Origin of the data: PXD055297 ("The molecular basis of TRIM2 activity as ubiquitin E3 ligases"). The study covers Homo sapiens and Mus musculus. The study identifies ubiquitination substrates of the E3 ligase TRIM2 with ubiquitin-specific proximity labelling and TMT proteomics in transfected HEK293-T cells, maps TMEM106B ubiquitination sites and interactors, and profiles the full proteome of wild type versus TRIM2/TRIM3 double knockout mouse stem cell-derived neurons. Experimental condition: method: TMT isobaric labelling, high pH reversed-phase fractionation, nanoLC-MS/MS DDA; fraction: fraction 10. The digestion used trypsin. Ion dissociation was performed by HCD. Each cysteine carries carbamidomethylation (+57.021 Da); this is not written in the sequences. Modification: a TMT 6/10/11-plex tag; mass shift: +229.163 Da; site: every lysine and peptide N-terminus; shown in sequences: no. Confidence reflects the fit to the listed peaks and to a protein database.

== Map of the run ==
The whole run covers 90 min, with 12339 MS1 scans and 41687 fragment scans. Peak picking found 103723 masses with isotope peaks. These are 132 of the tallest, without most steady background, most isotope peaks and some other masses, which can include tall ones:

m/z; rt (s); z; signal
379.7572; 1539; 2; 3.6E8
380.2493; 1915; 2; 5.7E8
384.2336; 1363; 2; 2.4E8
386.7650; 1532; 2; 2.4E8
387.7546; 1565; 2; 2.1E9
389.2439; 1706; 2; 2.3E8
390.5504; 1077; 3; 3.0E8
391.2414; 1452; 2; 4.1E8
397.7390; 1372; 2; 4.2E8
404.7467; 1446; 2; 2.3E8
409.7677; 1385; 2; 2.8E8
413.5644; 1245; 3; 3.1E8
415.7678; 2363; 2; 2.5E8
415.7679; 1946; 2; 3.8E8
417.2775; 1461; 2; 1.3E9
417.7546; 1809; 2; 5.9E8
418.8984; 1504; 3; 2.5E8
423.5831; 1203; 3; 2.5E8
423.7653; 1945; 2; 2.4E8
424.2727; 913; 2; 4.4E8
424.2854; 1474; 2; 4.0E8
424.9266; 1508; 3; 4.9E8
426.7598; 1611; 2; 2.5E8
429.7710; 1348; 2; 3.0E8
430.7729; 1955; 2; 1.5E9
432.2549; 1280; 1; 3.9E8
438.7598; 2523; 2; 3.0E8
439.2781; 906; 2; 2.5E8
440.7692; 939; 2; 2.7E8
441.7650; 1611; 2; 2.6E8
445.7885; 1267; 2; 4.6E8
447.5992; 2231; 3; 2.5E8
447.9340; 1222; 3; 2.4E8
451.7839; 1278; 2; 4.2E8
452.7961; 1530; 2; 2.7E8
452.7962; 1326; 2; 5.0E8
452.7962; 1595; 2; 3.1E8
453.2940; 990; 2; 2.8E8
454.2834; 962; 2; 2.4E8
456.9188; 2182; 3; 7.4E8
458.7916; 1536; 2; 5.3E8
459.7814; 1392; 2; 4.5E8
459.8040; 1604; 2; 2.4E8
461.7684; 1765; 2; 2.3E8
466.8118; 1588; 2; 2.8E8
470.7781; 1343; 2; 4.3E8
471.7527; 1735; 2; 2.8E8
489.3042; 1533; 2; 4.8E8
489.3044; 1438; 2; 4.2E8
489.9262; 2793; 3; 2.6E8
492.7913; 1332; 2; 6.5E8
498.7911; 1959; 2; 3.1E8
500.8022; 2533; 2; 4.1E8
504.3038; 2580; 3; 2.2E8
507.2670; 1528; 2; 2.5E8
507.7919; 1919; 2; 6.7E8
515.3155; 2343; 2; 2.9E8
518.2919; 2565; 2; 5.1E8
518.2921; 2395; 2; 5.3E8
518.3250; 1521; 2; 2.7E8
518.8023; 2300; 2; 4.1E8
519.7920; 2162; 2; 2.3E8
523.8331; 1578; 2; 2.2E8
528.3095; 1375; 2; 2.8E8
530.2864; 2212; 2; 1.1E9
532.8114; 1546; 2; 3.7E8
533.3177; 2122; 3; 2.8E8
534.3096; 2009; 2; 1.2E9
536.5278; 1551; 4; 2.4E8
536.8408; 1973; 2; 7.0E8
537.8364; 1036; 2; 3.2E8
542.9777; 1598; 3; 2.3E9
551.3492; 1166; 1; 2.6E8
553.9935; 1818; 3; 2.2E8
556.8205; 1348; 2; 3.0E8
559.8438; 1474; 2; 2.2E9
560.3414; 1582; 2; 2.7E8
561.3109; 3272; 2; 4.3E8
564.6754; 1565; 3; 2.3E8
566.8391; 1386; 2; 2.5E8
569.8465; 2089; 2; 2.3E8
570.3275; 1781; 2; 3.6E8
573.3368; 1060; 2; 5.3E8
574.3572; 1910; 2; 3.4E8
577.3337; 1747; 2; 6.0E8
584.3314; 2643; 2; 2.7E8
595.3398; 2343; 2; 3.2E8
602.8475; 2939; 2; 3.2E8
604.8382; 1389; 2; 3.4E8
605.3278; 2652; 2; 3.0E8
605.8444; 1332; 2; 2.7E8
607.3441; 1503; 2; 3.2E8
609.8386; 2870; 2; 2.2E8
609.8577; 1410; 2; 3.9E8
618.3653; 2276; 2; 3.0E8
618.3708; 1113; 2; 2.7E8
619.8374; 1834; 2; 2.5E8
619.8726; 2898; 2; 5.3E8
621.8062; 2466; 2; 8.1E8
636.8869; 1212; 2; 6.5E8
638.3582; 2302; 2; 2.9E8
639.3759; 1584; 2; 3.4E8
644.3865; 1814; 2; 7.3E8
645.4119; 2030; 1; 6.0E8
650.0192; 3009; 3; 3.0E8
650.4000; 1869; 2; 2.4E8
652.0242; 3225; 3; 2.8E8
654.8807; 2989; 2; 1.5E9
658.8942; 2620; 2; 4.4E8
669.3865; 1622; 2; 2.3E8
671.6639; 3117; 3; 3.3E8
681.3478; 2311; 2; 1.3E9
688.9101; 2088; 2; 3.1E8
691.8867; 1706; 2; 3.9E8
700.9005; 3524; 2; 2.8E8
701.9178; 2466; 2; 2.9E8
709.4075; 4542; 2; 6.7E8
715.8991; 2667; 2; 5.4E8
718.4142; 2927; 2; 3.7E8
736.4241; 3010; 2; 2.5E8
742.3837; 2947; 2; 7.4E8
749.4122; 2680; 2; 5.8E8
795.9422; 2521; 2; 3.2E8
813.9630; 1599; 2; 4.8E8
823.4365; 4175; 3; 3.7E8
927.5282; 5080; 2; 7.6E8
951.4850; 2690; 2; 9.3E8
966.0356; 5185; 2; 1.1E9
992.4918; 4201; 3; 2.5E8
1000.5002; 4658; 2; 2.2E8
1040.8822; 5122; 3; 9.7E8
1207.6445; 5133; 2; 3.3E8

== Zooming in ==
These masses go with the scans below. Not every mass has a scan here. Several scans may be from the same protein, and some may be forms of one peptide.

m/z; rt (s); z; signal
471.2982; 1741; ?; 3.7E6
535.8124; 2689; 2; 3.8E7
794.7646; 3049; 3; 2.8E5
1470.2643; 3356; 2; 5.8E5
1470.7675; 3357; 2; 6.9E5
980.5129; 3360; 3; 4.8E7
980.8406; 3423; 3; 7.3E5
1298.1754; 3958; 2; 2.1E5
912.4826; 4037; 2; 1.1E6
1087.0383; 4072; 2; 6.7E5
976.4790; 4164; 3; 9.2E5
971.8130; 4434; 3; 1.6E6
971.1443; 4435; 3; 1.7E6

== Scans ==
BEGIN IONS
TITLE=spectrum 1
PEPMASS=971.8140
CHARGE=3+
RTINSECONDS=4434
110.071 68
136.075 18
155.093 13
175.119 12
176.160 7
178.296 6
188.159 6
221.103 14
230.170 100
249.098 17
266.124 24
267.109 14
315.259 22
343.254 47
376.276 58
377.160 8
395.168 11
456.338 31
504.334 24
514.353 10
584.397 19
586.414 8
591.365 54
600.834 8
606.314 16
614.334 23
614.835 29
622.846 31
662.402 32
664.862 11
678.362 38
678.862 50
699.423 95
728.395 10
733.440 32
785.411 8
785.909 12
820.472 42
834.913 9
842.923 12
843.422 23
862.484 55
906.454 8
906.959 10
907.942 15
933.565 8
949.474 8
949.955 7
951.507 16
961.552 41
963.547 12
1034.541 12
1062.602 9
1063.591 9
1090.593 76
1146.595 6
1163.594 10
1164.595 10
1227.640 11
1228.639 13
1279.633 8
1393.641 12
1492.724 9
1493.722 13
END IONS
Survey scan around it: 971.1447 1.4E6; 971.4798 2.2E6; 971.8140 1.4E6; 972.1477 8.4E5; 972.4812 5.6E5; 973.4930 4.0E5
Ranked matches:
- ILQDYVEHQVDDEM[Oxidation]MSAASQK as its M+2 isotope | very likely
From: Asparagine synthetase [glutamine-hydrolyzing] (Asns, Q61024)
Matched peaks: 230.170 cleaved tag, 699.423 b4, 1090.593 b7, 110.071 imm(H), 376.276 y1, 862.484 b5, 591.365 y3, 678.862 b9(2+)+i, 343.254 b1, 820.472 y6, 961.552 b6, 678.362 b9(2+), 662.402 y4, 733.440 y5, 456.338 b2, 614.835 b8(2+)+i, 266.124 HQ internal, 504.334 y2, 614.334 b8(2+), 843.422 b12(2+)+i, 315.259 a1, 584.397 b3, 136.075 imm(Y), 249.098 EH-H2O internal, 951.507 y7, 267.109 EH internal, 1493.722 y12-CH4SO+i, 842.923 b12(2+), 785.909 b11(2+)+i, 1393.641 y11-CH4SO, 395.168 EHQ internal, 1164.595 y9-CH4SO+i, 1163.594 y9-CH4SO, 1492.724 y12-CH4SO, 1062.602 a7, 377.160 EHQ-H2O internal, 933.565 a6, 785.411 b11(2+)

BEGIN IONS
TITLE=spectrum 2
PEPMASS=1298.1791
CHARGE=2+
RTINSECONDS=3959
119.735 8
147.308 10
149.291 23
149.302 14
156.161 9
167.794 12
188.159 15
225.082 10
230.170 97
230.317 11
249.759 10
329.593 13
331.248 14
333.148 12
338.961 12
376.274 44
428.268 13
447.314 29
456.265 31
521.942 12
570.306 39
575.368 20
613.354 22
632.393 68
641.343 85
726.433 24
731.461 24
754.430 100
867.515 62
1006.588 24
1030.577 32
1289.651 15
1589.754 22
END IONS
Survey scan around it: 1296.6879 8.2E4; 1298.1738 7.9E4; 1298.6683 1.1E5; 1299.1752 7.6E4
Ranked matches:
- PENAIIYSNNEDFQVGQAK | near certain
From: Transketolase (Tkt, P40142)
Matched peaks: 754.430 b5, 230.170 cleaved tag, 641.343 b4, 632.393 y4, 867.515 b6, 376.274 y1, 570.306 b3, 1030.577 b7, 456.265 b2, 447.314 y2, 1006.588 y7, 726.433 a5, 731.461 y5, 1589.754 b12, 613.354 a4, 575.368 y3, 1289.651 precursor-NH3(2+), 428.268 a2

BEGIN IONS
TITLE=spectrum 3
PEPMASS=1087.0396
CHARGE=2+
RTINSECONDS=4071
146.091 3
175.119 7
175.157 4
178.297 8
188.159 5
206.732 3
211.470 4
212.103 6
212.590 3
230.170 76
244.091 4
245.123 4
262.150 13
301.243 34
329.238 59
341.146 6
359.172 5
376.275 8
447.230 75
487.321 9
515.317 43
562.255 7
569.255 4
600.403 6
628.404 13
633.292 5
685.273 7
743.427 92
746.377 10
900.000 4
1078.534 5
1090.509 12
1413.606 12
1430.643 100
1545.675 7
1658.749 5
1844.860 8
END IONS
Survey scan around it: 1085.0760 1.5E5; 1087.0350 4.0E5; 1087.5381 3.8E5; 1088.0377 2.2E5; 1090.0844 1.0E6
Ranked matches:
- VWLDPNETNEIAN[Deamidated]ANSR | very likely
From: Large ribosomal subunit protein eL19 (Rpl19, P84099)
Matched peaks: 1430.643 y13, 743.427 b4, 230.170 cleaved tag, 447.230 y4, 329.238 b1, 515.317 b2, 301.243 a1, 262.150 y2, 628.404 b3, 1090.509 y10, 746.377 y7, 487.321 a2, 685.273 PNETNE internal, 175.119 y1, 1545.675 y14, 562.255 y5, 600.403 a3, 212.103 PN internal, 341.146 PNE internal, 1658.749 y15, 633.292 y6, 244.091 NE internal, 245.123 y2-NH3

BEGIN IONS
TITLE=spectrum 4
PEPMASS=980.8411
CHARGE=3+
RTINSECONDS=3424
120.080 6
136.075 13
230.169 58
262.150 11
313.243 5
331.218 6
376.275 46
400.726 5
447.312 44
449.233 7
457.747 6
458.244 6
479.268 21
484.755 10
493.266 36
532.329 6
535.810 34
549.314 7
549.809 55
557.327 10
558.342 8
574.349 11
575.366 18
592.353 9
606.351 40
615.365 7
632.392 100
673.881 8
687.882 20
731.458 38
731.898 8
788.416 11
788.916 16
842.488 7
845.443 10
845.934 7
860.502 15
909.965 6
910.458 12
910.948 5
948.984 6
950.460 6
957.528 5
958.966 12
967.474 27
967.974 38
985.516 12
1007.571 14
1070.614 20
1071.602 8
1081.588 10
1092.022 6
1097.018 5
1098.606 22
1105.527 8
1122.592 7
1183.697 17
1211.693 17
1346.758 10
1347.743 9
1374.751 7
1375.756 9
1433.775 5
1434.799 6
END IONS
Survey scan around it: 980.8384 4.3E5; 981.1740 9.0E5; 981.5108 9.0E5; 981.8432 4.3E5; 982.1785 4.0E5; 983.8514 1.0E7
Compared with scan 2, the neutral mass is about 345.16 Da heavier. Recurring here: that scan's y1, y2, y3, y4 and y5.
Ranked matches:
- TSRPENAIIYSNNEDFQ[Deamidated]VGQAK | near certain
From: Transketolase (Tkt, P40142)
Matched peaks: 632.392 y4, 230.169 cleaved tag, 549.809 b8(2+), 376.275 y1, 447.312 y2, 606.351 b9(2+), 967.974 b15(2+)+i, 731.458 y5, 493.266 b7(2+), 967.474 b15(2+), 1098.606 b8, 687.882 b10(2+), 1070.614 a8, 575.366 y3, 1183.697 a9, 1211.693 b9, 788.916 b12(2+)+i, 860.502 y6, 1007.571 y7, 136.075 imm(Y), 958.966 b15-NH3(2+), 985.516 b7, 788.416 b12(2+), 574.349 b3, 1081.588 b8-NH3, 1346.758 a10, 845.443 b13(2+), 557.327 b3-NH3, 484.755 b7-NH3(2+), 1375.756 b10+i, 558.342 y3-NH3, 1105.527 b17(2+), 1122.592 y8, 615.365 y4-NH3, 449.233 b6-NH3(2+), 1374.751 b10, 458.244 b6(2+)+i, 331.218 b1, 457.747 b6(2+), 909.965 b14(2+), 120.080 imm(F), 1097.018 b17-NH3(2+), 957.528 a7, 400.726 b5(2+)

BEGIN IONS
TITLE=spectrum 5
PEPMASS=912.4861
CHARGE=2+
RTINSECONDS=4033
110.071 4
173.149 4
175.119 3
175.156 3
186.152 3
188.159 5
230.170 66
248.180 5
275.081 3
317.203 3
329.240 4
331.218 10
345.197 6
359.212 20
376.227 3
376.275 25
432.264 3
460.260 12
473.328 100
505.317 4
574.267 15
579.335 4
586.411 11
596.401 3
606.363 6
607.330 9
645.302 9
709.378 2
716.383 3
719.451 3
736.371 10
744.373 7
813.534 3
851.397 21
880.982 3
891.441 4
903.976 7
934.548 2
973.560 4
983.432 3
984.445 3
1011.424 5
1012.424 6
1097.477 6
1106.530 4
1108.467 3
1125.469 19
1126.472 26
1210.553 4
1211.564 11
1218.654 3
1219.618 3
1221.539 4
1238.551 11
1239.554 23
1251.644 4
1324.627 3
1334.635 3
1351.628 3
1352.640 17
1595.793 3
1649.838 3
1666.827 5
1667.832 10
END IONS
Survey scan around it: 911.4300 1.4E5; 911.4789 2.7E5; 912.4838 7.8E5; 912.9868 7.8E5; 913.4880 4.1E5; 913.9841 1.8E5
Ranked matches:
- ETFEDCNLLPK | near certain
From: Asparagine synthetase [glutamine-hydrolyzing] (Asns, Q61024)
Matched peaks: 473.328 y2, 230.170 cleaved tag, 1126.472 b7+i, 376.275 y1, 851.397 b5, 359.212 b1, 1125.469 b7, 460.260 b2, 1238.551 b8, 586.411 y3, 331.218 a1, 736.371 b4, 607.330 b3, 903.976 precursor-NH3(2+), 1012.424 b6+i, 1097.477 a7, 1011.424 b6, 1210.553 a8, 973.560 y6, 579.335 a3, 1221.539 b8-NH3, 1351.628 b9, 813.534 y5, 275.081 CN internal, 983.432 a6, 432.264 a2

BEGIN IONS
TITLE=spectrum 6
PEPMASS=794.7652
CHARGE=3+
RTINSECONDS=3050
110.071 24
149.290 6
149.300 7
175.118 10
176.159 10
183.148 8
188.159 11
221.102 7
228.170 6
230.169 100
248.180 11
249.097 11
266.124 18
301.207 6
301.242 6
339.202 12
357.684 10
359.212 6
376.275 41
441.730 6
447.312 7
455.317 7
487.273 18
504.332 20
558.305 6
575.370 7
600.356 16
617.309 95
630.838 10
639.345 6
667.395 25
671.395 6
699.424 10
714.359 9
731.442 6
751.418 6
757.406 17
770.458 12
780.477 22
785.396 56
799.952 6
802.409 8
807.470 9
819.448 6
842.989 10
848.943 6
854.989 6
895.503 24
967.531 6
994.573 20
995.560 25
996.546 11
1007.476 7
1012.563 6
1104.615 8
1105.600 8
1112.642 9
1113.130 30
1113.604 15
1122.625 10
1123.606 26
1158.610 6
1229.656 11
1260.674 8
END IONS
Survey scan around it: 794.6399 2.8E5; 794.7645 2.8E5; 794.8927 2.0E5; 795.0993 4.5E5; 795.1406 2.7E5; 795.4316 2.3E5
Ranked matches:
- GQSDPAPLQHQVDIYQK | near certain
From: Transketolase (Tkt, P40142)
Matched peaks: 230.169 cleaved tag, 617.309 b4, 785.396 b6, 376.275 y1, 1123.606 b9, 667.395 y3, 895.503 y5, 110.071 imm(H), 780.477 y4, 504.332 y2, 994.573 y6, 266.124 QH internal, 757.406 a6, 339.202 PLQ internal, 1122.625 y7, 630.838 b10(2+), 714.359 b5, 1104.615 y7-H2O

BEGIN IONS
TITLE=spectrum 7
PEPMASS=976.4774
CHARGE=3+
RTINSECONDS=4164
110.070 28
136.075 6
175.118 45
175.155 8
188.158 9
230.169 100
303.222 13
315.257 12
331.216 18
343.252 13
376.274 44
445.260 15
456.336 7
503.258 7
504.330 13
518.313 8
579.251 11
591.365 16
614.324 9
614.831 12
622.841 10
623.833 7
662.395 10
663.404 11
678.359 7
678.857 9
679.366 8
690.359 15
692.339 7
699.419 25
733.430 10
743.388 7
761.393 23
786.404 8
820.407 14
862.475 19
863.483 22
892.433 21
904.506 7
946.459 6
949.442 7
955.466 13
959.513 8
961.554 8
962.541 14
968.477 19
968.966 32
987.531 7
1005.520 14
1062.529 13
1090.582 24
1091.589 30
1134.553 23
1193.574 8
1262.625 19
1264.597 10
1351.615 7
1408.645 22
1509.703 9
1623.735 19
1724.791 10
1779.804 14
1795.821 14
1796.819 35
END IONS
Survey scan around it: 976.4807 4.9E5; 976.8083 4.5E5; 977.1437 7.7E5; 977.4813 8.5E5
Ranked matches:
- ILQDYVEHQVDDEM[Oxidation]M[Oxidation]SAASQK | near certain
From: Asparagine synthetase [glutamine-hydrolyzing] (Asns, Q61024)
Matched peaks: 230.169 cleaved tag, 376.274 y1, 1796.819 b13-NH3, 1091.589 b7+i, 110.070 imm(H), 699.419 b4, 1090.582 b7, 862.475 b5, 591.365 y3, 504.330 y2, 343.252 b1, 315.257 a1, 614.831 b8(2+)+i, 662.395 y4, 733.430 y5, 614.324 b8(2+), 678.857 b9(2+)+i, 961.554 b6, 456.336 b2, 678.359 b9(2+), 136.075 imm(Y)

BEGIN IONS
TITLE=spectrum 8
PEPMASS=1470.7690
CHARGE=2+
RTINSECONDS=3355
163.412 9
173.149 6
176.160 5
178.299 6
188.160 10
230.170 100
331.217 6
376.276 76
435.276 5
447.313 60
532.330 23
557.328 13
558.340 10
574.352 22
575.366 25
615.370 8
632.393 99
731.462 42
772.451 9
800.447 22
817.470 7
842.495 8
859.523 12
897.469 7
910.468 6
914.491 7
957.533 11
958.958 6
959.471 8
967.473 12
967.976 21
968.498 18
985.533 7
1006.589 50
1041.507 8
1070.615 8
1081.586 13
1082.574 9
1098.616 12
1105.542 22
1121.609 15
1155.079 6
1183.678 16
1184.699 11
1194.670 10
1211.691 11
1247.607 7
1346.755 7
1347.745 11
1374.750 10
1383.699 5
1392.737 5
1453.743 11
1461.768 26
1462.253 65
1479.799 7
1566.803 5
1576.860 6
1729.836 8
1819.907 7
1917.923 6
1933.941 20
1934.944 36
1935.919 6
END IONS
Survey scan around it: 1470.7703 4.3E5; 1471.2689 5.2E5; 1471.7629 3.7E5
Same neutral mass as scan 4, at another charge. A modification may sit on another residue here, which would move the fragments between the two sites. Shared peaks include scan 4's b9, b10, b17(2+), y1, y2, y3, y4 and y5.
Ranked matches:
- TSRPENAIIYSNN[Deamidated]EDFQVGQAK | toss-up
- TSRPENAIIYSN[Deamidated]NEDFQVGQAK | toss-up
From: Transketolase (Tkt, P40142)
Matched peaks for the first candidate: 230.170 cleaved tag, 632.393 y4, 376.276 y1, 1462.253 precursor-NH3(2+), 447.313 y2, 1006.589 y7, 731.462 y5, 1934.944 b15, 1461.768 b11, 575.366 y3, 574.352 b3, 1105.542 b17(2+), 800.447 b5, 967.976 b15(2+), 968.498 b7-NH3, 1121.609 y8, 1081.586 b8-NH3, 557.328 b3-NH3, 859.523 y6, 1098.616 b8, 957.533 a7, 1211.691 b9, 558.340 y3-NH3, 1194.670 b9-NH3, 1374.750 b10, 772.451 a5, 1041.507 b16(2+), 1070.615 a8, 959.471 b15-NH3(2+), 615.370 y4-NH3, 1729.836 y13, 842.495 y6-NH3, 914.491 b6, 1247.607 b20(2+), 1819.907 b14, 897.469 b6-NH3, 985.533 b7, 331.217 b1, 1155.079 b18(2+), 958.958 b15-H2O(2+), 1917.923 b15-NH3, 910.468 b14(2+)

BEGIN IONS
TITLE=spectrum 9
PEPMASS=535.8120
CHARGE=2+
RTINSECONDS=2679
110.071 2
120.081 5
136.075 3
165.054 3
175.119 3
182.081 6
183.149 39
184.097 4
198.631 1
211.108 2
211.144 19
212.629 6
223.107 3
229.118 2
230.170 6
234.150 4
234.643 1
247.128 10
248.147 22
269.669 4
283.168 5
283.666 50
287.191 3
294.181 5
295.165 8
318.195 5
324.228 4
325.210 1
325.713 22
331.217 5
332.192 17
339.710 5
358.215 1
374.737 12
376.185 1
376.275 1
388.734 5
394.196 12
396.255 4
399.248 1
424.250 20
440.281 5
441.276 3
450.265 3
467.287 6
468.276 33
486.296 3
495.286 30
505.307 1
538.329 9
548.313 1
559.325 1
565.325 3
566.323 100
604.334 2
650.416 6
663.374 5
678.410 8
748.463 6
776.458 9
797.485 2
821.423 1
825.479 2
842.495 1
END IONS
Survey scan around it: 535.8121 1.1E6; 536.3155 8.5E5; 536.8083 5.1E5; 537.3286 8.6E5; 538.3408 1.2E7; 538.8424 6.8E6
Ranked matches:
- GHAAPILY | near certain
From: Transketolase (Tkt, P40142) (or a close relative)
Matched peaks: 566.323 b4, 283.666 b4(2+), 183.149 PI-CO internal, 495.286 b3, 424.250 b2, 211.144 PI internal, 332.192 b5(2+), 538.329 a4, 776.458 b6, 295.165 y2, 748.463 a6, 467.287 a3, 182.081 y1, 230.170 cleaved tag, 388.734 b6(2+), 663.374 b5, 396.255 a2, 324.228 PIL internal, 136.075 imm(Y), 287.191 b1, 110.071 imm(H), 548.313 b4-H2O

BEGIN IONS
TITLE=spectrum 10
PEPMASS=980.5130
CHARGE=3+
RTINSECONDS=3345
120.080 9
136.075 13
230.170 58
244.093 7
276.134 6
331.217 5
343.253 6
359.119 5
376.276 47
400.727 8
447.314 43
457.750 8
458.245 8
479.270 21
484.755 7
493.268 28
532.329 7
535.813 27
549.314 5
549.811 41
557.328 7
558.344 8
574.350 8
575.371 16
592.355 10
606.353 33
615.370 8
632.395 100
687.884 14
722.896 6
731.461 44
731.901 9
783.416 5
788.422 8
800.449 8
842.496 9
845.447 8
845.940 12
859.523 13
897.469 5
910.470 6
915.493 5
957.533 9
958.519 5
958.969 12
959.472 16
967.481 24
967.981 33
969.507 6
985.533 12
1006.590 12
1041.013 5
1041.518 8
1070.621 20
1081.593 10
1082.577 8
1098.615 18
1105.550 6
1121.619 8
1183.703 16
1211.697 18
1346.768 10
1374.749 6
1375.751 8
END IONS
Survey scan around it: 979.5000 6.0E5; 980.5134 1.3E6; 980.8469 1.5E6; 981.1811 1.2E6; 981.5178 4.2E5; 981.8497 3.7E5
Relative to scan 4, this peptide measures about 0.98 Da lighter. The peaks in common include scan 4's b12(2+), b13(2+), b15(2+), y1, y2, y3, y4 and y5. Moved by the same mass: scan 4's y6 to 859.523, y7 to 1006.590, y8 to 1121.619.
Ranked matches:
- TSRPENAIIYSNNEDFQVGQAK | near certain
From: Transketolase (Tkt, P40142)
Matched peaks: 632.395 y4, 230.170 cleaved tag, 376.276 y1, 731.461 y5, 447.314 y2, 549.811 b8(2+), 606.353 b9(2+), 967.981 b15(2+)+i, 493.268 b7(2+), 967.481 b15(2+), 1070.621 a8, 1098.615 b8, 1211.697 b9, 575.371 y3, 1183.703 a9, 959.472 b15-NH3(2+)+i, 687.884 b10(2+), 859.523 y6, 136.075 imm(Y), 1006.590 y7, 958.969 b15-NH3(2+), 985.533 b7, 1346.768 a10, 1081.593 b8-NH3, 842.496 y6-NH3, 957.533 a7, 120.080 imm(F), 574.350 b3, 558.344 y3-NH3, 615.370 y4-NH3, 400.727 b5(2+), 1375.751 b10+i, 788.422 b12(2+), 845.447 b13(2+), 1041.518 b16(2+)+i, 1121.619 y8, 457.750 b6(2+), 800.449 b5, 244.093 EN internal, 484.755 b7-NH3(2+), 557.328 b3-NH3, 276.134 FQ internal, 1374.749 b10, 897.469 b6-NH3, 359.119 NED internal, 331.217 b1, 783.416 b5-NH3, 1041.013 b16(2+)

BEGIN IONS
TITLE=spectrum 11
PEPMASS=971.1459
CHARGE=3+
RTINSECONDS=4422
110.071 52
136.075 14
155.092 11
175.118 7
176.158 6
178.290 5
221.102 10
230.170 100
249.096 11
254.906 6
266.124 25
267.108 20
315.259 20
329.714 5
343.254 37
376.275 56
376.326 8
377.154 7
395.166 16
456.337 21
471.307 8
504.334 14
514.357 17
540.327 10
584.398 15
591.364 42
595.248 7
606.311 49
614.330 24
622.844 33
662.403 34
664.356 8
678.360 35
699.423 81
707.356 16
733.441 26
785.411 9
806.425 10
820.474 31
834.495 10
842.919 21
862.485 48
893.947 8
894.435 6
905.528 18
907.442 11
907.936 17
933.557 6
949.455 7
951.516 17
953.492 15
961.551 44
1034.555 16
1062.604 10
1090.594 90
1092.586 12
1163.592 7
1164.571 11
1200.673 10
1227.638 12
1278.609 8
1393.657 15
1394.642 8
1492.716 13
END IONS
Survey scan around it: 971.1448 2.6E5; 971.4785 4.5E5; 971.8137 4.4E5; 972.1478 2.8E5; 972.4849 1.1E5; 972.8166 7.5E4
Compared with scan 7, the neutral mass is about 15.99 Da lighter. Recurring here: scan 7's b7, b8(2+), b9(2+), y1, y2, y3, y4 and y5.
Ranked matches:
- ILQDYVEHQVDDEM[Oxidation]MSAASQK | very likely
From: Asparagine synthetase [glutamine-hydrolyzing] (Asns, Q61024)
Matched peaks: 230.170 cleaved tag, 1090.594 b7, 699.423 b4, 376.275 y1, 110.071 imm(H), 862.485 b5, 961.551 b6, 591.364 y3, 343.254 b1, 678.360 b9(2+), 662.403 y4, 820.474 y6, 733.441 y5, 266.124 HQ internal, 614.330 b8(2+), 842.919 b12(2+), 456.337 b2, 315.259 a1, 267.108 EH internal, 907.936 b13(2+)+i, 951.516 y7, 395.166 EHQ internal, 1034.555 y8-CH4SO, 584.398 b3, 504.334 y2, 136.075 imm(Y), 1492.716 y12-CH4SO, 907.442 b13(2+), 249.096 EH-H2O internal, 834.495 a5, 1062.604 a7, 785.411 b11(2+), 1278.609 y10-CH4SO, 1163.592 y9-CH4SO, 377.154 EHQ-H2O internal, 933.557 a6

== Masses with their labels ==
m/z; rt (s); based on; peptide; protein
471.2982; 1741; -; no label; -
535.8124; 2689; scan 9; GHAAPILY; Tkt (or a close relative)
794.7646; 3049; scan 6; GQSDPAPLQHQVDIYQK; Tkt
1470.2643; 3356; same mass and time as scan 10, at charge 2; TSRPENAIIYSNNEDFQVGQAK; Tkt
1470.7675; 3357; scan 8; TSRPENAIIYSNN[Deamidated]EDFQVGQAK (uncertain); Tkt
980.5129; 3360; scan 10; TSRPENAIIYSNNEDFQVGQAK; Tkt
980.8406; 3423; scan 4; TSRPENAIIYSNNEDFQ[Deamidated]VGQAK; Tkt
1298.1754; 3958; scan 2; PENAIIYSNNEDFQVGQAK; Tkt
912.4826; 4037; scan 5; ETFEDCNLLPK; Asns
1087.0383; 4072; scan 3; VWLDPNETNEIAN[Deamidated]ANSR; Rpl19
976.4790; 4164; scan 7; ILQDYVEHQVDDEM[Oxidation]M[Oxidation]SAASQK; Asns
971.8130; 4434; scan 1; ILQDYVEHQVDDEM[Oxidation]MSAASQK as its M+2 isotope; Asns
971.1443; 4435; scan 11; ILQDYVEHQVDDEM[Oxidation]MSAASQK; Asns

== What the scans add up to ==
- Scans 1, 5, 7 and 11: 2 peptides of Asparagine synthetase [glutamine-hydrolyzing] (Asns, Q61024). These scans cover residues 450-460 and 484-504 of its 561 residues.
- Scans 2, 4, 6, 8, 9 and 10: 4 peptides of Transketolase (Tkt, P40142). These scans cover residues 76-83, 188-204 and 472-493 of its 623 residues. 1 of the peptides could also come from a close relative.